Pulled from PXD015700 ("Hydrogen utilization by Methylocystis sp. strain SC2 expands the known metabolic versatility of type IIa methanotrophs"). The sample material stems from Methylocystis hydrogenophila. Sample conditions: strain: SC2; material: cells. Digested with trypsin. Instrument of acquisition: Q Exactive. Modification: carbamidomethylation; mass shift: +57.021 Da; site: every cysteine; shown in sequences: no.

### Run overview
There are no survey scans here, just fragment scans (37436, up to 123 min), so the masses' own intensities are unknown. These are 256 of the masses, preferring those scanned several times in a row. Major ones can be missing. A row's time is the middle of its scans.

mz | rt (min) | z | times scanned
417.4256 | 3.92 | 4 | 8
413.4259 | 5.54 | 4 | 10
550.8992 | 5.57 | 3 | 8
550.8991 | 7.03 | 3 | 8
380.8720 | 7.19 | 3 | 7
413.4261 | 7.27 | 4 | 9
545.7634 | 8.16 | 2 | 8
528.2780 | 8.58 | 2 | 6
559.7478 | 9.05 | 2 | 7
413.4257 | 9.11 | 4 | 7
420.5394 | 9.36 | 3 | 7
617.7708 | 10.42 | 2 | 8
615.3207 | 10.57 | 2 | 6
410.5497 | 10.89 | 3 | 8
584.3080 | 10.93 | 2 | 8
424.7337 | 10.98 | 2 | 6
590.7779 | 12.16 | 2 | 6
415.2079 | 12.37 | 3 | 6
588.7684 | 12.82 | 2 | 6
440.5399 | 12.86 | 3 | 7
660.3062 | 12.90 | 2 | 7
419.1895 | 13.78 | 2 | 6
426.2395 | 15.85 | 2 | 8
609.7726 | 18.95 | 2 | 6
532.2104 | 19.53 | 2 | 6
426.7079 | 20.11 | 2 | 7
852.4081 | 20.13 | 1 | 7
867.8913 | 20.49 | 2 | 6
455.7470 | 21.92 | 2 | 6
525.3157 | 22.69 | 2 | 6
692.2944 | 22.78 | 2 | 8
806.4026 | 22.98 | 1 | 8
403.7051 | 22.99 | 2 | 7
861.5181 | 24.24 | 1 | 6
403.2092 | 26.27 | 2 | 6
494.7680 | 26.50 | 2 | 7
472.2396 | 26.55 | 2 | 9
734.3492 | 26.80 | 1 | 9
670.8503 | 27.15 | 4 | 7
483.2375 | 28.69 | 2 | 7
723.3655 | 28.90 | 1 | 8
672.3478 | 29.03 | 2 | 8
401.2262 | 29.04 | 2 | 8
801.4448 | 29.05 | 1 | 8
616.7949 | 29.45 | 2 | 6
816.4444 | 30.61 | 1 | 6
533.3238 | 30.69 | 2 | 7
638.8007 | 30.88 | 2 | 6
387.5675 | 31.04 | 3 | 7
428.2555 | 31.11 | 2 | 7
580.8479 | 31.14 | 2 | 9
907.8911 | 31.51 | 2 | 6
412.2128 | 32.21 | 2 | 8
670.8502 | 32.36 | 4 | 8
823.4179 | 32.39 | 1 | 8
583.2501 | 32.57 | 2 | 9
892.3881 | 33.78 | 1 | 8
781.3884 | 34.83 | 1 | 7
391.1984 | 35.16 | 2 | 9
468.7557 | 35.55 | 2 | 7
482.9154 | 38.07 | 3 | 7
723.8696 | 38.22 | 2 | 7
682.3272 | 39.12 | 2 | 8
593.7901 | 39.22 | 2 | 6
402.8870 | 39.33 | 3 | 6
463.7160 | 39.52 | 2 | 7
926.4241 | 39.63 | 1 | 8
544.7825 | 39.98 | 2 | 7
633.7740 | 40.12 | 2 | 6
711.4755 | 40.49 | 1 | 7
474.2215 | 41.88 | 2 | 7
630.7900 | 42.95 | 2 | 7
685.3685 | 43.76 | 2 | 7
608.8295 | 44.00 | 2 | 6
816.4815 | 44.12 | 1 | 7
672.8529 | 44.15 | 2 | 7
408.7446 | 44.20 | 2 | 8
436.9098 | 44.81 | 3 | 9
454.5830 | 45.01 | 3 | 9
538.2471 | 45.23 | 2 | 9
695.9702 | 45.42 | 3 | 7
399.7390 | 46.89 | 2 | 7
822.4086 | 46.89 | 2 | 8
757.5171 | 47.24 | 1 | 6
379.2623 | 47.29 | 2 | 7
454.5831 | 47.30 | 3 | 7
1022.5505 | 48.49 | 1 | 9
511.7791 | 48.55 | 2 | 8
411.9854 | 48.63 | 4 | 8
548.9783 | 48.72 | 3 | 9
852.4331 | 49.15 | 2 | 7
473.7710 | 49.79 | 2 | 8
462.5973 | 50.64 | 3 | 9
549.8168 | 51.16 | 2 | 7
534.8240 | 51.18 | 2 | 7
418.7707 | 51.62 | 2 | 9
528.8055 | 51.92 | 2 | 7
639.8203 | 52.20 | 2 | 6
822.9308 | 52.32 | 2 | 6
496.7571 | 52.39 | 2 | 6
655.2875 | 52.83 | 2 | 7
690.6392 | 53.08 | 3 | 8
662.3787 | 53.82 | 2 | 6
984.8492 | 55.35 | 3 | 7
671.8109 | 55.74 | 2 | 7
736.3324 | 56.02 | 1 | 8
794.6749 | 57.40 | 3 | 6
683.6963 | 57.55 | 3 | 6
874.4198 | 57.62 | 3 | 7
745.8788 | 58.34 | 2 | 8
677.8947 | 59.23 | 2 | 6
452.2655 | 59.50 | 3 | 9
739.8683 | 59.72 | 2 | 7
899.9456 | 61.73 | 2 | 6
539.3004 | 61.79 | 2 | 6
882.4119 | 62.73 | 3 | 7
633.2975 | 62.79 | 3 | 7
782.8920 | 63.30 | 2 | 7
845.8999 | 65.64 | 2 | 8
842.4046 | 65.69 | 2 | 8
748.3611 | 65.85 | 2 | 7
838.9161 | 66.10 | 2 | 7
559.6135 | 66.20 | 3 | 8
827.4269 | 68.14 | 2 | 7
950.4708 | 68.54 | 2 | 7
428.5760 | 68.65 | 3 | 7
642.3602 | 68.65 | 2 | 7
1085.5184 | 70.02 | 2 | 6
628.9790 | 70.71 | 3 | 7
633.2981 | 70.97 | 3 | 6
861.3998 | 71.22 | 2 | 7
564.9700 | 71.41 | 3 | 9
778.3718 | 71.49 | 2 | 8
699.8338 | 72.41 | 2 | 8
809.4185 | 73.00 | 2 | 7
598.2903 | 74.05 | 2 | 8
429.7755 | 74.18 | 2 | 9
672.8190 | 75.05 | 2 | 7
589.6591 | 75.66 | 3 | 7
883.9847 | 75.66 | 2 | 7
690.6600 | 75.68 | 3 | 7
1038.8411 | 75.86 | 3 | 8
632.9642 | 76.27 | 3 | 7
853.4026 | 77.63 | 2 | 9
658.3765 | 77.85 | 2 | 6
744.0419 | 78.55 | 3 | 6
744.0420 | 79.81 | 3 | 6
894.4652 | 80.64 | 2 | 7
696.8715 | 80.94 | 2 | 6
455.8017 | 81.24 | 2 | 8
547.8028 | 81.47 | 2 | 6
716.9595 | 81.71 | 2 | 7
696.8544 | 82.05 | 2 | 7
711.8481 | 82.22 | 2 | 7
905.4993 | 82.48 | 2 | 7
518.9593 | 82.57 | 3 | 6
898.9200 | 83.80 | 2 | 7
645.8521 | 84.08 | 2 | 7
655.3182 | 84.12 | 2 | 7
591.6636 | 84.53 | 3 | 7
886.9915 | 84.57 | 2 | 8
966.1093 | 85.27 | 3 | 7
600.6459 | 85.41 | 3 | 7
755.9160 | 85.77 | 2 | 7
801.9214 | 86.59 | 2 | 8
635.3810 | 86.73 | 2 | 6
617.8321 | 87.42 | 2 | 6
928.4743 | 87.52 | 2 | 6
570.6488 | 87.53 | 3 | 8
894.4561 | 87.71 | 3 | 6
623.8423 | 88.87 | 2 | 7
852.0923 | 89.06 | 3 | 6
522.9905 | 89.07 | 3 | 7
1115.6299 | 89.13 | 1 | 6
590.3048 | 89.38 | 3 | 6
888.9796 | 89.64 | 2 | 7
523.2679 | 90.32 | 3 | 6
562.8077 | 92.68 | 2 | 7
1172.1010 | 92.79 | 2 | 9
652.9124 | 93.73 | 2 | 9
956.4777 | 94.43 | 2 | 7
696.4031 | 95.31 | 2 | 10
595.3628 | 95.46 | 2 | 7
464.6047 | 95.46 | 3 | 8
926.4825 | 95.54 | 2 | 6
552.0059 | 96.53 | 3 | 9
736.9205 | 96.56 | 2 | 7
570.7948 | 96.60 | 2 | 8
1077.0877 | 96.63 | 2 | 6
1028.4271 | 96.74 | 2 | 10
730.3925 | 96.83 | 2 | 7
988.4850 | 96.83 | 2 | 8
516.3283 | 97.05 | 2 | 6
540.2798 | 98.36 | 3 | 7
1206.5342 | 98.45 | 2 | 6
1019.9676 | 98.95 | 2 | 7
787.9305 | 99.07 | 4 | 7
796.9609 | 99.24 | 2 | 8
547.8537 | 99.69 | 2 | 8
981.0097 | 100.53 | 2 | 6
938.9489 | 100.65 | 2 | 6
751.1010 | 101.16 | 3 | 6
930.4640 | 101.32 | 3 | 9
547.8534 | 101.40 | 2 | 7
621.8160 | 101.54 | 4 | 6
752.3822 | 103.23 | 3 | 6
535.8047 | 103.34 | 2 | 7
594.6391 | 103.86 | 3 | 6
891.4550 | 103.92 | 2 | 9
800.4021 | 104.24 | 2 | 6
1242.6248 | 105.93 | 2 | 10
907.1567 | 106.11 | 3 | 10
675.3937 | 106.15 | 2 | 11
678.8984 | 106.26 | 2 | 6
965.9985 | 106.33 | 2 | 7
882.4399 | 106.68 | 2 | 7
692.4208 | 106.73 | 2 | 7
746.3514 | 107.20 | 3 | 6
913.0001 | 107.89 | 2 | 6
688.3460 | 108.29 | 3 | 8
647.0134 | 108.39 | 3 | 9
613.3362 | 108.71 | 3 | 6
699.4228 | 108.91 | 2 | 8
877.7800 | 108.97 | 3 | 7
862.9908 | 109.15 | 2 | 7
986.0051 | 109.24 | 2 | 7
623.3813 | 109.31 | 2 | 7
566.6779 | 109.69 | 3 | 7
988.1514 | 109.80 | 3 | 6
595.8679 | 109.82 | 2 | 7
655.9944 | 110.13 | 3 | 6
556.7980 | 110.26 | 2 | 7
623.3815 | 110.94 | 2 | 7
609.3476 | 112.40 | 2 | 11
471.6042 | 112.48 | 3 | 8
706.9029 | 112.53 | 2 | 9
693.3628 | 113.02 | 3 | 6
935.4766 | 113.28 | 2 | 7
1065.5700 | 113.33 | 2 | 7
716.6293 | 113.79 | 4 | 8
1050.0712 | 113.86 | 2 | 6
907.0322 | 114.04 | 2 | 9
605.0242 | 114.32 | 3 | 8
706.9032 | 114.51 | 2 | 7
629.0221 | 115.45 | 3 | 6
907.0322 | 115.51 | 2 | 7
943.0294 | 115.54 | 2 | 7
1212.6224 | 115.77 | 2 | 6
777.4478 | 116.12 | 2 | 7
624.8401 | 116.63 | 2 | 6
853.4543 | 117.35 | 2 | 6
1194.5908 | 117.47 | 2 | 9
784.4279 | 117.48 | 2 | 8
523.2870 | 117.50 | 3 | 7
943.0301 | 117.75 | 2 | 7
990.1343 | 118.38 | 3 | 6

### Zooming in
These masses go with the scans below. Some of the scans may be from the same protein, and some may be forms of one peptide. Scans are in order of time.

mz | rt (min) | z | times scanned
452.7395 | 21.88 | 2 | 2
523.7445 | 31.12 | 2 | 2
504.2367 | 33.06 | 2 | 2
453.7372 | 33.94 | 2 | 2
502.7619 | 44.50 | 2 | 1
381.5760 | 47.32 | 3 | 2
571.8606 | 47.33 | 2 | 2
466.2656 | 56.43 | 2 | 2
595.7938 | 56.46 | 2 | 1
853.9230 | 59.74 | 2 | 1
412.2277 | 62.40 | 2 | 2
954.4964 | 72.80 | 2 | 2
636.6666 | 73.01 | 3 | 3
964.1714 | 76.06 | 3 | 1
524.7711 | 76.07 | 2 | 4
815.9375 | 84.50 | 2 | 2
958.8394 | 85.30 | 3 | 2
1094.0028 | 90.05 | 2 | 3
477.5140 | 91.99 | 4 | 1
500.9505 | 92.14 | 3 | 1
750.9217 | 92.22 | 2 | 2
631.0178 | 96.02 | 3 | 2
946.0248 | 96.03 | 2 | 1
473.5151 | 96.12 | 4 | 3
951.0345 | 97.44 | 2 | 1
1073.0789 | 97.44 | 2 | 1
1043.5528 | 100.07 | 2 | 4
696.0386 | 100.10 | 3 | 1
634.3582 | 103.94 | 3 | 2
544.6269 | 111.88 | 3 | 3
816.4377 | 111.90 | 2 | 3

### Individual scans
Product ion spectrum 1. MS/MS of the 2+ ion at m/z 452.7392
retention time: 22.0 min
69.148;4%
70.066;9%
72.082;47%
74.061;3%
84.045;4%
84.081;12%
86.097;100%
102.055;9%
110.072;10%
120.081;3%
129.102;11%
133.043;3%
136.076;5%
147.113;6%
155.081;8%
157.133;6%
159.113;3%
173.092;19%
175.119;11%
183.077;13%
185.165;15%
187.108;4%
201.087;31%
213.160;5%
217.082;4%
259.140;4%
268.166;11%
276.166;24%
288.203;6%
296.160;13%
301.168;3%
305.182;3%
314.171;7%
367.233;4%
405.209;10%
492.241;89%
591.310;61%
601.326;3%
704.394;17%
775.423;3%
Match: EAIVSETR 99%
Peak identities: 72.082 V immonium, 74.061 T immonium, 84.045 E-H2O immonium, 86.097 L/I immonium, 102.055 a1, 159.113 internal VS-CO, 173.092 a2, 175.119 y1, 183.077 b2-H2O, 185.165 internal IV-CO, 187.108 internal VS, 201.087 b2, 213.160 internal IV, 217.082 internal SE, 259.140 y2-NH3, 276.166 y2, 296.160 y5²⁺, 314.171 b3, 405.209 y3, 492.241 y4, 591.310 y5, 704.394 y6, 775.423 y7

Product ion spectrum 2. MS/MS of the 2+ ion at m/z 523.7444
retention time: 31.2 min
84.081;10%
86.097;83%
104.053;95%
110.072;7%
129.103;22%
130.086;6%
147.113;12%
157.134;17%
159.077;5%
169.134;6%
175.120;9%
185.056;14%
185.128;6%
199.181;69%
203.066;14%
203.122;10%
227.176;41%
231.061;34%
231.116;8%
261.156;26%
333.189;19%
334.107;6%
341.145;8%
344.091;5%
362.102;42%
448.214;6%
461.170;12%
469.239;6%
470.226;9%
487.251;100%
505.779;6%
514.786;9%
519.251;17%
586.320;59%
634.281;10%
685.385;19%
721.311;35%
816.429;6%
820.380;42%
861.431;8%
Match: DDMVVPENK 99%
Peak identities: 84.081 K-NH3 immonium, 104.053 M immonium, 129.103 y1-H2O, 130.086 y1-NH3, 147.113 y1, 203.066 a2, 203.122 internal MV-CO, 231.061 b2, 231.116 internal MV, 261.156 y2, 334.107 a3, 341.145 internal PEN, 344.091 b3-H2O, 362.102 b3, 461.170 b4, 469.239 y4-H2O, 470.226 y4-NH3, 487.251 y4, 586.320 y5, 685.385 y6, 816.429 y7

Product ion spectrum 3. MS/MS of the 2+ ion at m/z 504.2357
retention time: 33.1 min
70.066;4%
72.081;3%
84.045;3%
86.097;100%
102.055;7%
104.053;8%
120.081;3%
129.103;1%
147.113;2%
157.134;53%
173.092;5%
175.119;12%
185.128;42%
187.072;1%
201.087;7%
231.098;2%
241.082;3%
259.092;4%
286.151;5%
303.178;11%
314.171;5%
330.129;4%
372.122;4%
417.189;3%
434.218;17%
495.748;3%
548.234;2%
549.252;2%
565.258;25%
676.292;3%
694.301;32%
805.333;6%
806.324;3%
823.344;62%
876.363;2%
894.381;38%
Match: LAEEMMQR 99%
Peak identities: 84.045 E-H2O immonium, 86.097 L/I immonium, 102.055 E immonium, 104.053 M immonium, 157.134 a2, 173.092 internal AE-CO, 175.119 y1, 185.128 b2, 201.087 internal AE, 231.098 internal EE-CO, 241.082 internal EE-H2O, 259.092 internal EE, 286.151 y2-NH3, 303.178 y2, 314.171 b3, 330.129 internal AEE, 417.189 y3-NH3, 434.218 y3, 548.234 y4-NH3, 565.258 y4, 676.292 y5-H2O, 694.301 y5, 805.333 y6-H2O, 806.324 y6-NH3, 823.344 y6, 876.363 y7-H2O, 894.381 y7

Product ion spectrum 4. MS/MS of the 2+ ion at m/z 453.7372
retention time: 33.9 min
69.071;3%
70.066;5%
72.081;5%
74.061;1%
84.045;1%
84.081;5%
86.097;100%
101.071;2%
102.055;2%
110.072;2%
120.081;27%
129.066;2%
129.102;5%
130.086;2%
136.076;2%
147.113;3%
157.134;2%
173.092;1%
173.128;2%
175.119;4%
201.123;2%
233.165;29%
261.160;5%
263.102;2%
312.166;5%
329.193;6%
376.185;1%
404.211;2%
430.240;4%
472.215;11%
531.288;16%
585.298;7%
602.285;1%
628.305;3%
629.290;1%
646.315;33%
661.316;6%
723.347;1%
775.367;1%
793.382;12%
Match: IFDTTPGR 99%
Peak identities: 70.066 P immonium, 74.061 T immonium, 86.097 L/I immonium, 120.081 F immonium, 175.119 y1, 233.165 a2, 261.160 b2, 263.102 internal FD, 312.166 y3-NH3, 329.193 y3, 376.185 b3, 430.240 y4, 531.288 y5, 628.305 y6-H2O, 629.290 y6-NH3, 646.315 y6, 775.367 y7-H2O, 793.382 y7

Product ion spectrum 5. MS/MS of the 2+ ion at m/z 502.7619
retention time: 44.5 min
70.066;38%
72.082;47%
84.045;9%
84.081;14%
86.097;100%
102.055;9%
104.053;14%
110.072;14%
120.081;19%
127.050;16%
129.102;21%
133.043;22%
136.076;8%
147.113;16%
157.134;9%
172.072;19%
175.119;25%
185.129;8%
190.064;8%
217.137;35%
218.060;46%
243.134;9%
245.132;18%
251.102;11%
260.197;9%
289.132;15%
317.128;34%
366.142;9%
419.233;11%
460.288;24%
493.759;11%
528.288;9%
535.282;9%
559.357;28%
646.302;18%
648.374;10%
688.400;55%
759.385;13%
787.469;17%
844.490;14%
Match: CGVEVTLAR 99%
Peak identities: 72.082 V immonium, 84.045 E-H2O immonium, 86.097 L/I immonium, 102.055 E immonium, 133.043 a1, 157.134 internal LA-CO, 175.119 y1, 185.129 internal LA, 190.064 a2, 218.060 b2, 289.132 a3, 317.128 b3, 460.288 y4, 493.759 precursor-H2O²⁺, 559.357 y5, 688.400 y6, 787.469 y7, 844.490 y8

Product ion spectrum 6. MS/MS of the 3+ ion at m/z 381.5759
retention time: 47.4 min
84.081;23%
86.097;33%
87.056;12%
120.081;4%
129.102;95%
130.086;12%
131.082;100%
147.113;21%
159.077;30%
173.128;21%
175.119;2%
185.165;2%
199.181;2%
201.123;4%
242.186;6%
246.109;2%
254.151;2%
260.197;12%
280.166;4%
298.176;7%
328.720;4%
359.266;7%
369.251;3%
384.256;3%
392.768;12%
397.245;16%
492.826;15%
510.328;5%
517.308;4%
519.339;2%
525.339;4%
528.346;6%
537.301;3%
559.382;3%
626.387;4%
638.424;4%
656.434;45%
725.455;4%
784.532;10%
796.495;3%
Match: SASLKPSIVIK 99%
Peak identities: 84.081 K-NH3 immonium, 86.097 L/I immonium, 129.102 y1-H2O, 130.086 y1-NH3, 131.082 a2, 147.113 y1, 159.077 b2, 173.128 internal SL-CO, 201.123 internal SL, 242.186 y2-H2O, 246.109 b3, 260.197 y2, 280.166 internal PSI-H2O, 298.176 internal PSI, 328.720 y6²⁺, 359.266 y3, 384.256 y7-NH3²⁺, 392.768 y7²⁺, 397.245 internal PSIV, 492.826 y9²⁺, 510.328 internal PSIVI, 519.339 y10-H2O²⁺, 528.346 y10²⁺, 559.382 y5, 638.424 y6-H2O, 656.434 y6, 784.532 y7

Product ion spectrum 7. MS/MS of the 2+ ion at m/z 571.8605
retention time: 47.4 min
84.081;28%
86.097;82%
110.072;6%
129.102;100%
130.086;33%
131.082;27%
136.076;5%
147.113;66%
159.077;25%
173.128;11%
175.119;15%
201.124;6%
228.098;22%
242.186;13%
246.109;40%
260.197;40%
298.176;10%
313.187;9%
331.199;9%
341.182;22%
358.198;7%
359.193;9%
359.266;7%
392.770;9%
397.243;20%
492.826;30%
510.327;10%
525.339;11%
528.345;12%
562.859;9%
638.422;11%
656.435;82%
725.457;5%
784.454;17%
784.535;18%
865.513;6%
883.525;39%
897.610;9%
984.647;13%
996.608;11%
Same neutral mass as scan 6, at another charge and at about the same time. The peaks in common include scan 6's y1, y2, y3, y6, y7, y7²⁺, y9²⁺ and y10²⁺.
Match: SASLKPSIVIK 99%
Peak identities: 84.081 K-NH3 immonium, 86.097 L/I immonium, 129.102 y1-H2O, 130.086 y1-NH3, 131.082 a2, 147.113 y1, 159.077 b2, 173.128 internal SL-CO, 201.124 internal SL, 228.098 b3-H2O, 242.186 y2-H2O, 246.109 b3, 260.197 y2, 298.176 internal PSI, 313.187 internal KPS, 331.199 a4, 341.182 b4-H2O, 359.193 b4, 359.266 y3, 392.770 y7²⁺, 397.243 internal PSIV, 492.826 y9²⁺, 510.327 internal PSIVI, 528.345 y10²⁺, 562.859 precursor-H2O²⁺, 638.422 y6-H2O, 656.435 y6, 784.454 b8, 784.535 y7, 865.513 b9-H2O, 883.525 b9, 897.610 y8, 984.647 y9, 996.608 b10

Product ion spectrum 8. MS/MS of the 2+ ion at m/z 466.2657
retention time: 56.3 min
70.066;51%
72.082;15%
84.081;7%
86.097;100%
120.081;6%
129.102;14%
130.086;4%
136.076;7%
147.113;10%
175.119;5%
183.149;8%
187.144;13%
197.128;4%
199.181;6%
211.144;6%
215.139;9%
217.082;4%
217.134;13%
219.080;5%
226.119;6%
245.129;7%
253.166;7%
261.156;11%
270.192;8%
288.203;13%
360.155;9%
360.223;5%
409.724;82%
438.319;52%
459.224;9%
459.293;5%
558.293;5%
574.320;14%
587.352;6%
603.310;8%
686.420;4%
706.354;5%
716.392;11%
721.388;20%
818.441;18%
Match: IPFDVVNK 99%
Peak identities: 70.066 P immonium, 72.082 V immonium, 84.081 K-NH3 immonium, 86.097 L/I immonium, 120.081 F immonium, 129.102 y1-H2O, 130.086 y1-NH3, 147.113 y1, 183.149 a2, 211.144 b2, 217.134 internal PF-CO, 245.129 internal PF, 261.156 y2, 360.155 internal PFD, 360.223 y3, 409.724 y7²⁺, 459.224 internal PFDV, 459.293 y4, 558.293 internal PFDVV, 574.320 y5, 721.388 y6, 818.441 y7

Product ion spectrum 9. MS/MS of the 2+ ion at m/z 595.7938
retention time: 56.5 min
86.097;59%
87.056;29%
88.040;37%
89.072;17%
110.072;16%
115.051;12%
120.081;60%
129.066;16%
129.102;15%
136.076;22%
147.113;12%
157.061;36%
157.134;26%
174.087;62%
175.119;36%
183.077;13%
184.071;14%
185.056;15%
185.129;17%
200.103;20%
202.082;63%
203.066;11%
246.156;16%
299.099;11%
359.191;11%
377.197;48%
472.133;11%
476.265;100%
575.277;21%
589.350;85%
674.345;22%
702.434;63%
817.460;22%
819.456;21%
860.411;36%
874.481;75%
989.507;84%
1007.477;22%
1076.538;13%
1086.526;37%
Match: NSDGDLIVMAR 99%
Peak identities: 86.097 L/I immonium, 87.056 a1, 88.040 D immonium, 174.087 a2, 175.119 y1, 184.071 b2-H2O, 185.056 b2-NH3, 202.082 b2, 203.066 internal SD, 246.156 y2, 299.099 b3-H2O, 377.197 y3, 472.133 b5-NH3, 476.265 y4, 589.350 y5, 702.434 y6, 817.460 y7, 874.481 y8, 989.507 y9, 1076.538 y10

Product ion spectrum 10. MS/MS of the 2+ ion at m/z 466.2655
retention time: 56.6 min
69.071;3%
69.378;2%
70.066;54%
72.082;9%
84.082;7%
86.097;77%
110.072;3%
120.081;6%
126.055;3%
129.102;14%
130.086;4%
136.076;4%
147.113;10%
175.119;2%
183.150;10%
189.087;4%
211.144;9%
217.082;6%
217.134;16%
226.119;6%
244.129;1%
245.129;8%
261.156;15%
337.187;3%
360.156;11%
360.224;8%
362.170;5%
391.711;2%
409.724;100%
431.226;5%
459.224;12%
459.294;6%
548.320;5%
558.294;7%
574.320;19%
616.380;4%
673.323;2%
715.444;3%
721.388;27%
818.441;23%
The same precursor as scan 8 and at about the same time. Recurring here: that scan's y1, y2, y3, y4, y5, y6, y7 and y7²⁺.
Match: IPFDVVNK 99%
Peak identities: 70.066 P immonium, 72.082 V immonium, 84.082 K-NH3 immonium, 86.097 L/I immonium, 120.081 F immonium, 129.102 y1-H2O, 130.086 y1-NH3, 147.113 y1, 183.150 a2, 211.144 b2, 217.134 internal PF-CO, 244.129 y2-NH3, 245.129 internal PF, 261.156 y2, 360.156 internal PFD, 360.224 y3, 362.170 internal FDV, 409.724 y7²⁺, 459.224 internal PFDV, 459.294 y4, 558.294 internal PFDVV, 574.320 y5, 721.388 y6, 818.441 y7

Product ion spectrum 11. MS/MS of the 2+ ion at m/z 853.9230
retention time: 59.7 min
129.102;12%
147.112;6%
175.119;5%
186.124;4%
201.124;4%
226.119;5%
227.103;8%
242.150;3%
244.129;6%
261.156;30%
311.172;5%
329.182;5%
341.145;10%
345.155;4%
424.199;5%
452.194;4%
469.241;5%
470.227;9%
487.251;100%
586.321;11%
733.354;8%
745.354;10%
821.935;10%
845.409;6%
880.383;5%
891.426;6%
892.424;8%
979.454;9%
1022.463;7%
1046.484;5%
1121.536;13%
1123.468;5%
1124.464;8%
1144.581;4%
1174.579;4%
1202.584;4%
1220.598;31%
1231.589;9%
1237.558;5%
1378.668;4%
Against scan 2, the neutral mass is about 660.36 Da heavier. The peaks in common include scan 2's y1, y2, y4 and y5. Shifted by that mass: that scan's b2 to 891.426 (b9 here), b3 to 1022.463 (b10 here), b4 to 1121.536 (b11 here).
Match: AGISFGKDDMVVPENK 99%
Peak identities: 129.102 y1-H2O, 147.112 y1, 186.124 internal GK, 201.124 internal IS, 227.103 internal PE, 242.150 b3, 244.129 y2-NH3, 261.156 y2, 311.172 b4-H2O, 329.182 b4, 341.145 internal PEN, 469.241 y4-H2O, 470.227 y4-NH3, 487.251 y4, 586.321 y5, 733.354 y13²⁺, 845.409 precursor-NH3²⁺, 891.426 b9, 1022.463 b10, 1046.484 y9, 1121.536 b11, 1174.579 y10, 1202.584 b12-H2O, 1220.598 b12, 1231.589 y11, 1378.668 y12

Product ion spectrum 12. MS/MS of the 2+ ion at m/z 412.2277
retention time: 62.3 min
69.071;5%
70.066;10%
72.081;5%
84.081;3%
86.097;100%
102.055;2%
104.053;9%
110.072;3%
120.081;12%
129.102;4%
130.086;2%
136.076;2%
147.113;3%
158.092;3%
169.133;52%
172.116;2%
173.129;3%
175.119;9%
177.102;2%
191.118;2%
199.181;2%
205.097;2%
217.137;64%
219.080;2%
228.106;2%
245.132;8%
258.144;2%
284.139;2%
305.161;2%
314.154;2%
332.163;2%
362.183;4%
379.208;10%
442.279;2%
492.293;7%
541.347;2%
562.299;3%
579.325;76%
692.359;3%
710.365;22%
Match: IMSLGFR 99%
Peak identities: 86.097 L/I immonium, 104.053 M immonium, 120.081 F immonium, 158.092 y1-NH3, 175.119 y1, 177.102 internal GF-CO, 205.097 internal GF, 217.137 a2, 219.080 internal MS, 245.132 b2, 258.144 internal SLG, 305.161 y2-NH3, 314.154 b3-H2O, 332.163 b3, 362.183 y3-NH3, 379.208 y3, 492.293 y4, 562.299 y5-NH3, 579.325 y5, 692.359 y6-H2O, 710.365 y6

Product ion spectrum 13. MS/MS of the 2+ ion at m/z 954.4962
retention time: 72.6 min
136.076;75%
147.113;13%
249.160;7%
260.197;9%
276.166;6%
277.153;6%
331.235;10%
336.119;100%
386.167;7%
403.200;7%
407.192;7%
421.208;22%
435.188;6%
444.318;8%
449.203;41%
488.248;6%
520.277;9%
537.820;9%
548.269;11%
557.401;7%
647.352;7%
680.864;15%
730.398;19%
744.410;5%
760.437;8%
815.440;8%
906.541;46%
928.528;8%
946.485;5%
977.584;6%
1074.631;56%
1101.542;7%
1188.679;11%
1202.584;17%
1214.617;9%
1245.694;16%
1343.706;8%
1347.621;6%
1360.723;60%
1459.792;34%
Match: GDYIVDGNPAPHDILAIK 99%
Peak identities: 136.076 Y immonium, 147.113 y1, 249.160 internal YI-CO, 260.197 y2, 277.153 internal YI, 331.235 y3, 336.119 b3, 386.167 internal VDGN, 421.208 a4, 444.318 y4, 449.203 b4, 520.277 a5, 537.820 y10²⁺, 548.269 b5, 557.401 y5, 647.352 internal PHDILA, 680.864 y13²⁺, 730.398 y14²⁺, 906.541 y8, 977.584 y9, 1074.631 y10, 1188.679 y11, 1245.694 y12, 1343.706 y13-NH3, 1360.723 y13, 1459.792 y14

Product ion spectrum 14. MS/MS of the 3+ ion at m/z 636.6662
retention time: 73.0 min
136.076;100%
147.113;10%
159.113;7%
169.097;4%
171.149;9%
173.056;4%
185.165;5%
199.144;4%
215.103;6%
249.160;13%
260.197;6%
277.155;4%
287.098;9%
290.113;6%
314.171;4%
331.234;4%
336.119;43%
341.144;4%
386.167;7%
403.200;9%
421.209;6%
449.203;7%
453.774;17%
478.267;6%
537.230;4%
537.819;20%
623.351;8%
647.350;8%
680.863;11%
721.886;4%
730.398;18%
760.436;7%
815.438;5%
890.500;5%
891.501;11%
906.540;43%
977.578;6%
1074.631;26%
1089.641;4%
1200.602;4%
The same neutral mass as scan 13, in a different charge state and at about the same time. The peaks in common include scan 13's y2, y3, y8, y9, y10, y10²⁺, y13²⁺ and y14²⁺.
Match: GDYIVDGNPAPHDILAIK 99%
Peak identities: 136.076 Y immonium, 147.113 y1, 169.097 internal PA, 173.056 b2, 215.103 internal VD, 249.160 internal YI-CO, 260.197 y2, 277.155 internal YI, 287.098 internal DGN, 331.234 y3, 336.119 b3, 386.167 internal VDGN, 421.209 a4, 449.203 b4, 453.774 y8²⁺, 537.819 y10²⁺, 623.351 y12²⁺, 647.350 internal PHDILA, 680.863 y13²⁺, 721.886 y14-NH3²⁺, 730.398 y14²⁺, 906.540 y8, 977.578 y9, 1074.631 y10

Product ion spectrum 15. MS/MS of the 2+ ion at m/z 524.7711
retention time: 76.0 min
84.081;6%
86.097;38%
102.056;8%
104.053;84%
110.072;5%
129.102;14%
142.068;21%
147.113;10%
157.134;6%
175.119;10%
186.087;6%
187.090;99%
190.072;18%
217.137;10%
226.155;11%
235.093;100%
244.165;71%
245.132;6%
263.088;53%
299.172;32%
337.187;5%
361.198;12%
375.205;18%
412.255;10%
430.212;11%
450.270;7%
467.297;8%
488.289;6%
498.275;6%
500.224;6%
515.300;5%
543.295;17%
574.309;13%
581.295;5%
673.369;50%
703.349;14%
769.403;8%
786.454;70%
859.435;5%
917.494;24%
Match: MMLGQLMPK 99%
Peak identities: 84.081 K-NH3 immonium, 86.097 L/I immonium, 104.053 M immonium, 129.102 y1-H2O, 147.113 y1, 186.087 internal GQ, 217.137 internal ML-CO, 226.155 y2-H2O, 235.093 a2, 244.165 y2, 245.132 internal ML, 263.088 b2, 299.172 internal LGQ, 337.187 y6²⁺, 375.205 y3, 412.255 internal LGQL, 430.212 internal MLGQ, 488.289 y4, 673.369 y6, 786.454 y7, 917.494 y8

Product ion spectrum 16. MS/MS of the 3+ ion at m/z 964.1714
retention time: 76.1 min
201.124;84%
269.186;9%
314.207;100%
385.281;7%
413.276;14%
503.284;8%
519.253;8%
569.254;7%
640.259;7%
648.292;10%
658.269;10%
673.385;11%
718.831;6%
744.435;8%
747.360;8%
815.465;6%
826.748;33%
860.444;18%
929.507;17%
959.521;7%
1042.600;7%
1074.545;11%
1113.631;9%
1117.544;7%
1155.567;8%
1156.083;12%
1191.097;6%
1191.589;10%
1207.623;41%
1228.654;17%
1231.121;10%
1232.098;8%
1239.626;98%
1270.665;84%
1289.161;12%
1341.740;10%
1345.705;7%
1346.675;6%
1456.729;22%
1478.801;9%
Match: TVIVPAGEM(+15.99)IQEQHIDAINAAGIQEVK 99%
Peak identities: 201.124 b2, 314.207 b3, 385.281 a4, 413.276 b4, 503.284 y4, 673.385 y6, 744.435 y7, 815.465 y8, 929.507 y9, 1042.600 y10, 1113.631 y11, 1155.567 y21²⁺, 1191.097 y22²⁺, 1191.589 y22²⁺+i, 1207.623 y23-CH4SO²⁺, 1228.654 y12, 1231.121 y23-NH3²⁺, 1239.626 y23²⁺, 1289.161 y24²⁺, 1341.740 y13, 1345.705 y25²⁺, 1478.801 y14

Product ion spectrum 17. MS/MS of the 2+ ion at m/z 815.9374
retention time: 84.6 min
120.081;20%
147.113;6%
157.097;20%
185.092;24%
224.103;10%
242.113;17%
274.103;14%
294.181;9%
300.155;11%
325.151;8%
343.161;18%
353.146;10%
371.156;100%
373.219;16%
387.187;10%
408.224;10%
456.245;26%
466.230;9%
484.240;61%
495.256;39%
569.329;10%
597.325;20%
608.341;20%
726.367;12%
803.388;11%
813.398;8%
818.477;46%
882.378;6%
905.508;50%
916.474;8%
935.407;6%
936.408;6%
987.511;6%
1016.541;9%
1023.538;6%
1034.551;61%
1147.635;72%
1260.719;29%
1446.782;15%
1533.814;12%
Match: PSGEIIESPIISNFK 99%
Peak identities: 120.081 F immonium, 147.113 y1, 157.097 a2, 185.092 b2, 224.103 b3-H2O, 242.113 b3, 274.103 internal SGE, 294.181 y2, 300.155 internal GEI, 343.161 a4, 353.146 b4-H2O, 371.156 b4, 387.187 internal SGEI, 408.224 y3, 456.245 a5, 466.230 b5-H2O, 484.240 b5, 495.256 y4, 569.329 a6, 597.325 b6, 608.341 y5, 726.367 b7, 813.398 b8, 818.477 y7, 905.508 y8, 1016.541 y9-H2O, 1023.538 b10, 1034.551 y9, 1147.635 y10, 1260.719 y11, 1446.782 y13, 1533.814 y14

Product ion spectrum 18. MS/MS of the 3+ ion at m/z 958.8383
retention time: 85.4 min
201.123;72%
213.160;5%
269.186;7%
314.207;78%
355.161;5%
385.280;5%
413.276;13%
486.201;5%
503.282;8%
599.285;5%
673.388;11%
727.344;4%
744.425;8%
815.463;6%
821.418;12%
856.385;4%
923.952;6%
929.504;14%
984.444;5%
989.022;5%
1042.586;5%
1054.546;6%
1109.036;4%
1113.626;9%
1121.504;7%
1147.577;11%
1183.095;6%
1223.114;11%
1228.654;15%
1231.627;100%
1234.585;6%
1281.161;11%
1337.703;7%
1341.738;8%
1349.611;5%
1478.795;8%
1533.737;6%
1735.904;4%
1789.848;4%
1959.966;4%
Compared with scan 16, the neutral mass is about 16.00 Da lighter. The peaks in common include scan 16's y7, y8, y9, y10, y11, y12, y13 and y14. Moved by the same mass, divided by the ion's charge: that scan's y21²⁺ to 1147.577, y22²⁺ to 1183.095, y23²⁺ to 1231.627, y24²⁺ to 1281.161, y25²⁺ to 1337.703.
Match: TVIVPAGEMIQEQHIDAINAAGIQEVK 99%
Peak identities: 201.123 b2, 213.160 internal VI, 314.207 b3, 355.161 internal PAGE, 385.280 a4, 413.276 b4, 486.201 internal PAGEM, 503.282 y4, 599.285 internal PAGEMI, 673.388 y6, 744.425 y7, 815.463 y8, 929.504 y9, 989.022 y18²⁺, 1042.586 y10, 1054.546 y19²⁺, 1113.626 y11, 1147.577 y21²⁺, 1183.095 y22²⁺, 1223.114 y23-NH3²⁺, 1228.654 y12, 1231.627 y23²⁺, 1281.161 y24²⁺, 1337.703 y25²⁺, 1341.738 y13, 1478.795 y14, 1735.904 y16

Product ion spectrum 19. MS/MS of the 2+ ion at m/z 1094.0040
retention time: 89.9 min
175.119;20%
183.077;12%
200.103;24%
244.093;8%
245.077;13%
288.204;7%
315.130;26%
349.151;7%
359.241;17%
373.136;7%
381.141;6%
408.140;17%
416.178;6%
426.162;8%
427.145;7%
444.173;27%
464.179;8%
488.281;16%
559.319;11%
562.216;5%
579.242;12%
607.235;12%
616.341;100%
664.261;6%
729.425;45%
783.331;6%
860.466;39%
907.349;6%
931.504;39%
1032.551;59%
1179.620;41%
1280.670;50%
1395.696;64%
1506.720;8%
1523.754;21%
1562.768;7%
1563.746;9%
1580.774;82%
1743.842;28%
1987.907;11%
Match: AQDEYGQDTFTAMIGAEAIR 99%
Peak identities: 175.119 y1, 183.077 b2-NH3, 200.103 b2, 244.093 internal QD, 245.077 internal DE, 288.204 y2, 315.130 b3, 349.151 internal YGQ, 359.241 y3, 373.136 internal QDE, 408.140 internal DEY, 416.178 a4, 426.162 b4-H2O, 427.145 b4-NH3, 444.173 b4, 464.179 internal YGQD, 488.281 y4, 559.319 y5, 579.242 a5, 607.235 b5, 616.341 y6, 664.261 b6, 729.425 y7, 860.466 y8, 907.349 b8, 931.504 y9, 1032.551 y10, 1179.620 y11, 1280.670 y12, 1395.696 y13, 1506.720 y14-NH3, 1523.754 y14, 1562.768 y15-H2O, 1563.746 y15-NH3, 1580.774 y15, 1743.842 y16, 1987.907 y18

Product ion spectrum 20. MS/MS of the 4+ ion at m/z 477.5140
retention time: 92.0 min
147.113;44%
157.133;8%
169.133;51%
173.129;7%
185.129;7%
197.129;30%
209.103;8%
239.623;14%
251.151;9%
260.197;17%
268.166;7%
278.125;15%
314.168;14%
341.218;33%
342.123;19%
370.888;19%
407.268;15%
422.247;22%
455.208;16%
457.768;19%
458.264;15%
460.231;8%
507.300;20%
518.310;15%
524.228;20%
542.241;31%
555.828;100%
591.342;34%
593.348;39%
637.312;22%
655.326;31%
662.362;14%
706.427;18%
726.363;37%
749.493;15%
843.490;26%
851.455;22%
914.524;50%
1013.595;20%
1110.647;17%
Match: M(+15.99)GHISLAAPVAHIWFLK 99%
Peak identities: 147.113 y1, 157.133 internal LA-CO, 169.133 internal PV-CO, 185.129 internal LA, 197.129 internal PV, 209.103 internal AH, 251.151 internal HI, 260.197 y2, 268.166 internal APV, 278.125 b3-CH4SO, 342.123 b3, 370.888 y9³⁺, 407.268 y3, 422.247 y6²⁺, 455.208 b4, 457.768 y7²⁺, 507.300 y8²⁺, 518.310 internal PVAHI, 524.228 b5-H2O, 542.241 b5, 555.828 y9²⁺, 591.342 y10²⁺, 593.348 y4, 637.312 b6-H2O, 655.326 b6, 662.362 b7-CH4SO, 706.427 y5, 726.363 b7, 843.490 y6, 914.524 y7, 1013.595 y8, 1110.647 y9

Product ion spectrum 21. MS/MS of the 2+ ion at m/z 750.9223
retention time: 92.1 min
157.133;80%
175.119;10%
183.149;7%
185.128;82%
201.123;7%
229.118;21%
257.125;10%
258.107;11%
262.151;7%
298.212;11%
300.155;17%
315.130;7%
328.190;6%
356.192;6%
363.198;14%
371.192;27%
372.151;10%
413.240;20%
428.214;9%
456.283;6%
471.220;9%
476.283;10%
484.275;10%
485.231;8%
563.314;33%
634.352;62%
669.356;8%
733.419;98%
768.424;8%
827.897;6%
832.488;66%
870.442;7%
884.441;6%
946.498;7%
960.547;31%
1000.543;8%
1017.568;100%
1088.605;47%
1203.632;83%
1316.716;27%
Match: AIIDAGQVVASLTSR 99%
Peak identities: 157.133 a2, 175.119 y1, 185.128 b2, 201.123 internal SL, 229.118 internal ID, 257.125 internal AGQ, 262.151 y2, 298.212 b3, 300.155 internal IDA, 356.192 internal AGQV, 363.198 y3, 372.151 internal DAGQ, 413.240 b4, 456.283 a5, 476.283 y4, 484.275 b5, 563.314 y5, 634.352 y6, 669.356 b7, 733.419 y7, 768.424 b8, 832.488 y8, 960.547 y9, 1000.543 y10-NH3, 1017.568 y10, 1088.605 y11, 1203.632 y12, 1316.716 y13

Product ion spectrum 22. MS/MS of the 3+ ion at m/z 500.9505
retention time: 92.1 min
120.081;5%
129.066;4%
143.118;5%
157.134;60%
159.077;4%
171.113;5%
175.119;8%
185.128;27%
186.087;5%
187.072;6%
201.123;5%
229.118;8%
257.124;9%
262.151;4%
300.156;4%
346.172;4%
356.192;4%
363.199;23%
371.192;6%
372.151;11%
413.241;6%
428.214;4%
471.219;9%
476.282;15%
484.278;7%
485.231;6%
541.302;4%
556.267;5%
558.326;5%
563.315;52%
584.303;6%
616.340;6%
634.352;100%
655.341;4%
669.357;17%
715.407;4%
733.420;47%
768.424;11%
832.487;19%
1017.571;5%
Same neutral mass as scan 21, in a different charge state and at about the same time. Shared peaks include that scan's y2, y3, y4, y5, y6, y7, y8 and y10.
Match: AIIDAGQVVASLTSR 99%
Peak identities: 129.066 internal AG, 143.118 internal VA-CO, 157.134 a2, 159.077 internal AS, 171.113 internal VA, 175.119 y1, 185.128 b2, 186.087 internal GQ, 187.072 internal DA, 201.123 internal SL, 229.118 internal ID, 257.124 internal AGQ, 262.151 y2, 300.156 internal IDA, 346.172 y3-NH3, 356.192 internal AGQV, 363.199 y3, 372.151 internal DAGQ, 413.241 b4, 476.282 y4, 484.278 b5, 541.302 b6, 563.315 y5, 616.340 y6-H2O, 634.352 y6, 669.357 b7, 715.407 y14²⁺, 733.420 y7, 768.424 b8, 832.487 y8, 1017.571 y10

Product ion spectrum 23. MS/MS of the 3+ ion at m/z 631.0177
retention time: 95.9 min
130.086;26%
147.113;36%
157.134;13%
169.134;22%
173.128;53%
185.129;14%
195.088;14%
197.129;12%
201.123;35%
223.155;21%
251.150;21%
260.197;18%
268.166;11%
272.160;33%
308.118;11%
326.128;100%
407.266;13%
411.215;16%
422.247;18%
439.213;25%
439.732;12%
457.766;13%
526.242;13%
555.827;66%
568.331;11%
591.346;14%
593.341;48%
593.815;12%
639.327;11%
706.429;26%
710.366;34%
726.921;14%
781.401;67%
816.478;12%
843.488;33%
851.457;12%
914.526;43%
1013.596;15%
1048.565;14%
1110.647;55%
Against scan 20, this peptide measures about 16.00 Da lighter. Recurring here: that scan's y6, y6²⁺, y7, y7²⁺, y8, y9, y9²⁺ and y10²⁺. Moved by the same mass: scan 20's b3 to 326.128, b4 to 439.213, b5 to 526.242, b6 to 639.327, b7 to 710.366.
Match: MGHISLAAPVAHIWFLK 99%
Peak identities: 130.086 y1-NH3, 147.113 y1, 157.134 internal LA-CO, 169.134 internal PV-CO, 173.128 internal IS-CO, 185.129 internal LA, 195.088 internal GH, 197.129 internal PV, 201.123 internal IS, 223.155 internal HI-CO, 251.150 internal HI, 260.197 y2, 268.166 internal APV, 272.160 internal SLA, 308.118 b3-H2O, 326.128 b3, 407.266 y3, 411.215 a4, 422.247 y6²⁺, 439.213 b4, 439.732 b9²⁺, 457.766 y7²⁺, 526.242 b5, 555.827 y9²⁺, 568.331 y15³⁺, 591.346 y10²⁺, 593.341 y4, 639.327 b6, 706.429 y5, 710.366 b7, 726.921 y13²⁺, 781.401 b8, 843.488 y6, 914.526 y7, 1013.596 y8, 1048.565 b11, 1110.647 y9

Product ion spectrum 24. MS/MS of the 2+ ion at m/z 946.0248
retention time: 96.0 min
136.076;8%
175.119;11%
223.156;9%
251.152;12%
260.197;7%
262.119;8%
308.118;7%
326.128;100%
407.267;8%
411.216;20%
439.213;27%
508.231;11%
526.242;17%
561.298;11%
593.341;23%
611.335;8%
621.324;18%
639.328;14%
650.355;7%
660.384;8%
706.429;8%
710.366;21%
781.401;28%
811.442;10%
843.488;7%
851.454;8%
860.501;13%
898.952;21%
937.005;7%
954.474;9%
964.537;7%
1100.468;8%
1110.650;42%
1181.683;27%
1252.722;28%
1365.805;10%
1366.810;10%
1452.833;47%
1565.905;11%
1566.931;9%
The same neutral mass as scan 23, at another charge and at about the same time. Shared peaks include that scan's b7, b8, y2, y3, y4, y5, y6 and y9.
Match: MGHISLAAPVAHIWFLK 99%
Peak identities: 223.156 internal HI-CO, 251.152 internal HI, 260.197 y2, 308.118 b3-H2O, 326.128 b3, 407.267 y3, 411.216 a4, 439.213 b4, 508.231 b5-H2O, 526.242 b5, 593.341 y4, 611.335 a6, 621.324 b6-H2O, 639.328 b6, 706.429 y5, 710.366 b7, 781.401 b8, 843.488 y6, 1110.650 y9, 1181.683 y10, 1252.722 y11, 1365.805 y12, 1366.810 y12+i, 1452.833 y13

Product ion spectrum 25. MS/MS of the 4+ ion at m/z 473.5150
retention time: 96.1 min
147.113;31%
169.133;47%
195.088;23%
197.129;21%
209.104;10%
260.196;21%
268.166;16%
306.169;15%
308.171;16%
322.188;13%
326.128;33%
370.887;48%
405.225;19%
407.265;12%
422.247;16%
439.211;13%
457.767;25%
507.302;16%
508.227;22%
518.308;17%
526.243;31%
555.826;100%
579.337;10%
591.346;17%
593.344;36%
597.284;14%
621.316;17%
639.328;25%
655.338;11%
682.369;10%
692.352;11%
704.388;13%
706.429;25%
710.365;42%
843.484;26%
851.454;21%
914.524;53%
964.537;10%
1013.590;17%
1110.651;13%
The same neutral mass as scan 23, at another charge and at about the same time. Shared peaks include scan 23's y6, y6²⁺, y7, y7²⁺, y8, y9, y9²⁺ and y10²⁺.
Match: MGHISLAAPVAHIWFLK 99%
Peak identities: 147.113 y1, 169.133 internal PV-CO, 195.088 internal GH, 197.129 internal PV, 209.104 internal AH, 260.196 y2, 268.166 internal APV, 308.171 internal GHI, 322.188 internal AHI, 326.128 b3, 370.887 y9³⁺, 405.225 internal PVAH, 407.265 y3, 422.247 y6²⁺, 439.211 b4, 457.767 y7²⁺, 507.302 y8²⁺, 518.308 internal PVAHI, 526.243 b5, 555.826 y9²⁺, 591.346 y10²⁺, 593.344 y4, 621.316 b6-H2O, 639.328 b6, 682.369 a7, 692.352 b7-H2O, 704.388 internal PVAHIW, 706.429 y5, 710.365 b7, 843.484 y6, 914.524 y7, 1013.590 y8, 1110.651 y9

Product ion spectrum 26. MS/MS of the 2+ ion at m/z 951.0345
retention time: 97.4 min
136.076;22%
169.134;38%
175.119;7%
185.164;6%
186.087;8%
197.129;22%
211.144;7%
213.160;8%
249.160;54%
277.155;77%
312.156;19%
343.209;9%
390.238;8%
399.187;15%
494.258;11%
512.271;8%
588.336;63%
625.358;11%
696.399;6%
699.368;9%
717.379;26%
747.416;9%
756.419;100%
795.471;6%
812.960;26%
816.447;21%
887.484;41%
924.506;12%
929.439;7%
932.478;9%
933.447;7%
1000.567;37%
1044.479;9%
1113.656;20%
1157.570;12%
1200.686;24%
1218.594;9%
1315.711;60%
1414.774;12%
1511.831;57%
Match: YLLPVDSIIAVEPGSTVK 99%
Peak identities: 136.076 Y immonium, 169.134 internal PV-CO, 197.129 internal PV, 211.144 internal LP, 249.160 a2, 277.155 b2, 312.156 internal PVD, 390.238 b3, 399.187 internal PVDS, 512.271 internal PVDSI, 588.336 y6, 625.358 internal PVDSII, 699.368 y7-H2O, 717.379 y7, 747.416 y15-H2O²⁺, 756.419 y15²⁺, 812.960 y16²⁺, 816.447 y8, 887.484 y9, 1000.567 y10, 1113.656 y11, 1200.686 y12, 1315.711 y13, 1414.774 y14, 1511.831 y15

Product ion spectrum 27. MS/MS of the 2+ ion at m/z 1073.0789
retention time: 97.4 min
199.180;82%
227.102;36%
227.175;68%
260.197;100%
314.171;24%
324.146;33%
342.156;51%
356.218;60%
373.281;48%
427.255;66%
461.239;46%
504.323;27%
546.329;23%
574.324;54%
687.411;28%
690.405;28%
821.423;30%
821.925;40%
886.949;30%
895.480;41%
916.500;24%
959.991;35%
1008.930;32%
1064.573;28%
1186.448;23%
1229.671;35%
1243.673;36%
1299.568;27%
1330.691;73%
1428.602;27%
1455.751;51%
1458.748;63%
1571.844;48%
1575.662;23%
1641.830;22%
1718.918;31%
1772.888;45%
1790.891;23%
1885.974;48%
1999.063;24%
Match: IIEAFLQSGNRPEWMILK 99%
Peak identities: 199.180 a2, 227.102 internal PE, 227.175 b2, 260.197 y2, 314.171 internal IEA, 356.218 b3, 373.281 y3, 427.255 b4, 461.239 internal IEAF, 504.323 y4, 546.329 a5, 574.324 b5, 687.411 b6, 690.405 y5, 821.423 b14²⁺, 821.925 b14²⁺+i, 886.949 b15²⁺, 895.480 y15²⁺, 916.500 y7, 959.991 y16²⁺, 1064.573 precursor-NH3²⁺, 1229.671 b11, 1243.673 y10, 1330.691 y11, 1455.751 b13, 1458.748 y12, 1571.844 y13, 1641.830 b14, 1718.918 y14, 1772.888 b15, 1885.974 b16, 1999.063 b17

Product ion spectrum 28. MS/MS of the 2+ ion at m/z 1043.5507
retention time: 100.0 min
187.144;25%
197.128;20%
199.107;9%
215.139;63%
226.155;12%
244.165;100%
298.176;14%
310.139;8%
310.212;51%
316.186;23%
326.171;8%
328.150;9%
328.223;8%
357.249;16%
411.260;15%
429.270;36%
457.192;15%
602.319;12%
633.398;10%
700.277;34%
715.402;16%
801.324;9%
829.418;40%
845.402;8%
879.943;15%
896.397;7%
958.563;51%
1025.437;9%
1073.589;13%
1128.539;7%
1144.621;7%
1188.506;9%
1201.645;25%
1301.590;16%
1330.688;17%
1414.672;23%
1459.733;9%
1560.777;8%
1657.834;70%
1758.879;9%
Match: ITITPTEEGADPVEYLIPK 99%
Peak identities: 187.144 a2, 197.128 b2-H2O, 199.107 internal TP, 215.139 b2, 226.155 y2-H2O, 244.165 y2, 298.176 internal TIT-H2O, 310.139 internal PTE-H2O, 310.212 b3-H2O, 316.186 internal TIT, 326.171 internal PVE, 328.150 internal PTE, 328.223 b3, 357.249 y3, 411.260 b4-H2O, 429.270 b4, 457.192 internal PTEE, 602.319 internal PVEYL, 633.398 y5, 715.402 internal PVEYLI, 829.418 y15²⁺, 879.943 y16²⁺, 958.563 y8, 1073.589 y9, 1128.539 b11, 1144.621 y10, 1201.645 y11, 1330.688 y12, 1459.733 y13, 1560.777 y14, 1657.834 y15, 1758.879 y16

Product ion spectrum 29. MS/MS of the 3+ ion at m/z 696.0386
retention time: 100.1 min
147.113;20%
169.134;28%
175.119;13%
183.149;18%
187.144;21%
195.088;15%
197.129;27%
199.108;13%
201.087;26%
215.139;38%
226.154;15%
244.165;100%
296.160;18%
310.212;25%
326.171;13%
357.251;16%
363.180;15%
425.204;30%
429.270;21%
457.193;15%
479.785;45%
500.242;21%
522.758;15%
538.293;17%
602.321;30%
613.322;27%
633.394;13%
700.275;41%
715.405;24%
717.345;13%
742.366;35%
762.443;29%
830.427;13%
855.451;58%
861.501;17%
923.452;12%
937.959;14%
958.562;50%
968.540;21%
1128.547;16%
Same neutral mass as scan 28, at another charge and at about the same time. Shared peaks include that scan's b2, b4, b11, y2, y3, y5 and y8.
Match: ITITPTEEGADPVEYLIPK 99%
Peak identities: 147.113 y1, 187.144 a2, 197.129 b2-H2O, 199.108 internal TP, 215.139 b2, 226.154 y2-H2O, 244.165 y2, 310.212 b3-H2O, 326.171 internal PVE, 357.251 y3, 429.270 b4, 457.193 internal PTEE, 479.785 y8²⁺, 602.321 internal PVEYL, 633.394 y5, 715.405 internal PVEYLI, 762.443 y6, 861.501 y7, 958.562 y8, 1128.547 b11

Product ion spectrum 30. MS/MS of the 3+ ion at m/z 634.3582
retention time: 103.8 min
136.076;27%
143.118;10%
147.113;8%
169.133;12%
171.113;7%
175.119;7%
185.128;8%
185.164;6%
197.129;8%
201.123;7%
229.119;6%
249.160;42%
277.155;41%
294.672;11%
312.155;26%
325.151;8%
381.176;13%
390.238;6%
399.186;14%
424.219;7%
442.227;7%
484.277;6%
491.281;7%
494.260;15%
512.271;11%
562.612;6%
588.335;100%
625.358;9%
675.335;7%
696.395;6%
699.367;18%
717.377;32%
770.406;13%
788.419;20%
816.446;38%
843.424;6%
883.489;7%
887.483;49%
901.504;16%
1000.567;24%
The same neutral mass as scan 26, at another charge, but 6 min later. Recurring here: scan 26's b2, b3, y6, y7, y8, y9 and y10.
Match: YLLPVDSIIAVEPGSTVK 99%
Peak identities: 136.076 Y immonium, 143.118 internal AV-CO, 147.113 y1, 169.133 internal PV-CO, 171.113 internal AV, 185.128 internal IA, 197.129 internal PV, 201.123 internal SI, 229.119 internal VE, 249.160 a2, 277.155 b2, 294.672 y6²⁺, 312.155 internal PVD, 390.238 b3, 399.186 internal PVDS, 442.227 internal PGSTV, 491.281 y5, 512.271 internal PVDSI, 588.335 y6, 625.358 internal PVDSII, 699.367 y7-H2O, 717.377 y7, 770.406 b7-H2O, 788.419 b7, 816.446 y8, 883.489 b8-H2O, 887.483 y9, 901.504 b8, 1000.567 y10

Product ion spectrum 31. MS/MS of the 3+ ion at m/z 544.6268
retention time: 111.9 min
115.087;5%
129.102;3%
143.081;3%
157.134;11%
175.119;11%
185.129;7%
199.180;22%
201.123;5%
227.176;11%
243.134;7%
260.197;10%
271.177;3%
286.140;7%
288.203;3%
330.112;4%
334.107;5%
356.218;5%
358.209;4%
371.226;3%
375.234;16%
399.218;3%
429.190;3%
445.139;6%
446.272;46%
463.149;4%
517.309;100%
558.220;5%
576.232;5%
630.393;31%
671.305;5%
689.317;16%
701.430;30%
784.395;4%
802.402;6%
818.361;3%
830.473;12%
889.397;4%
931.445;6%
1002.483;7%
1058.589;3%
Match: LLESMDLEAIAASLR 99%
Peak identities: 115.087 internal AA-CO, 143.081 internal AA, 157.134 internal AI-CO, 175.119 y1, 185.129 internal AI, 199.180 a2, 201.123 internal SL, 227.176 b2, 243.134 internal LE, 271.177 y2-NH3, 288.203 y2, 334.107 internal SMD, 356.218 b3, 358.209 y3-NH3, 375.234 y3, 446.272 y4, 463.149 internal ESMD, 517.309 y5, 630.393 y6, 671.305 b6-H2O, 689.317 b6, 701.430 y7, 784.395 b7-H2O, 802.402 b7, 830.473 y8, 931.445 b8, 1002.483 b9, 1058.589 y10

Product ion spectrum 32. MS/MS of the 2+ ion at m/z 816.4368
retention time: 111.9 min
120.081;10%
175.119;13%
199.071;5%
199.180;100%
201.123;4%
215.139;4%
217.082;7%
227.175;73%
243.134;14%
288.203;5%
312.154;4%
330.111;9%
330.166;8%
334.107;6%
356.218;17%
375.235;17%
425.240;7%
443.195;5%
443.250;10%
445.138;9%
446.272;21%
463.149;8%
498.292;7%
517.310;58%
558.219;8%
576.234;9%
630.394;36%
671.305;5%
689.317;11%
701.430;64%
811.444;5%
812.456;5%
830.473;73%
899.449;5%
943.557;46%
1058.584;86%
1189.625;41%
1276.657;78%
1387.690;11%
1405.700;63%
Same neutral mass as scan 31, at another charge and at about the same time. The peaks in common include that scan's y2, y3, y4, y5, y6, y7, y8 and y10.
Match: LLESMDLEAIAASLR 99%
Peak identities: 175.119 y1, 199.071 internal ES-H2O, 199.180 a2, 201.123 internal SL, 215.139 internal LE-CO, 217.082 internal ES, 227.175 b2, 243.134 internal LE, 288.203 y2, 312.154 internal LES-H2O, 330.166 internal LES, 334.107 internal SMD, 356.218 b3, 375.235 y3, 425.240 b4-H2O, 443.250 b4, 446.272 y4, 463.149 internal ESMD, 517.310 y5, 630.394 y6, 671.305 b6-H2O, 689.317 b6, 701.430 y7, 812.456 y8-H2O, 830.473 y8, 943.557 y9, 1058.584 y10, 1189.625 y11, 1276.657 y12, 1387.690 y13-H2O, 1405.700 y13

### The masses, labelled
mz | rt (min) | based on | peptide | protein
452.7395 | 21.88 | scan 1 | EAIVSETR | rpoC
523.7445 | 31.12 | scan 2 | DDMVVPENK | rpoC
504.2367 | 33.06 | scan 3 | LAEEMMQR | rpoC
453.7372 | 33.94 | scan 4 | IFDTTPGR | rpoC
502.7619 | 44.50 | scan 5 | CGVEVTLAR | rpoC
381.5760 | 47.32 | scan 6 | SASLKPSIVIK | a variant or close relative of rpoC
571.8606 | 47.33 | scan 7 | SASLKPSIVIK | a variant or close relative of rpoC
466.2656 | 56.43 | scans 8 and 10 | IPFDVVNK | a variant or close relative of rpoC
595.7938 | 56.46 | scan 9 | NSDGDLIVMAR | rpoC
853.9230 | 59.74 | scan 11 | AGISFGKDDMVVPENK | rpoC
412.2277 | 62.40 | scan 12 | IMSLGFR | rpoC
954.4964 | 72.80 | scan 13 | GDYIVDGNPAPHDILAIK | rpoC
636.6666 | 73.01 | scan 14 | GDYIVDGNPAPHDILAIK | rpoC
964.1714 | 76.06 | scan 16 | TVIVPAGEM(+15.99)IQEQHIDAINAAGIQEVK | rpoC
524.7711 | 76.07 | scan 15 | MMLGQLMPK | rpoC
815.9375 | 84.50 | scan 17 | PSGEIIESPIISNFK | rpoC
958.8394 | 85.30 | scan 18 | TVIVPAGEMIQEQHIDAINAAGIQEVK | rpoC
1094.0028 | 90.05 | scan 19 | AQDEYGQDTFTAMIGAEAIR | rpoC
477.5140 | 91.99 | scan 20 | M(+15.99)GHISLAAPVAHIWFLK | rpoC
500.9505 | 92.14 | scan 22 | AIIDAGQVVASLTSR | rpoC
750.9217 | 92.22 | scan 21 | AIIDAGQVVASLTSR | rpoC
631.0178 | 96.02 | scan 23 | MGHISLAAPVAHIWFLK | rpoC
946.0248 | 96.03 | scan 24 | MGHISLAAPVAHIWFLK | rpoC
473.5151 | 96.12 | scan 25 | MGHISLAAPVAHIWFLK | rpoC
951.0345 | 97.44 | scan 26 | YLLPVDSIIAVEPGSTVK | rpoC
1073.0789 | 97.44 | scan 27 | IIEAFLQSGNRPEWMILK | rpoC
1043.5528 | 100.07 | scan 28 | ITITPTEEGADPVEYLIPK | rpoC
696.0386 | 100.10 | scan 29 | ITITPTEEGADPVEYLIPK | rpoC
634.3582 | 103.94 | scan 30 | YLLPVDSIIAVEPGSTVK | rpoC
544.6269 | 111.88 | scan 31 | LLESMDLEAIAASLR | rpoC
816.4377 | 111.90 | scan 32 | LLESMDLEAIAASLR | rpoC

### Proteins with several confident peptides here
- Scans 1, 2, 3, 4, 5, 6, 7, 8, 9, 10, 11, 12, 13, 14, 15, 16, 17, 18, 19, 20, 21, 22, 23, 24, 25, 26, 27, 28, 29, 30, 31 and 32: 21 peptides of DNA-directed RNA polymerase subunit beta' (rpoC, A0A3G8M113, Methylocystis rosea) or of its close relatives.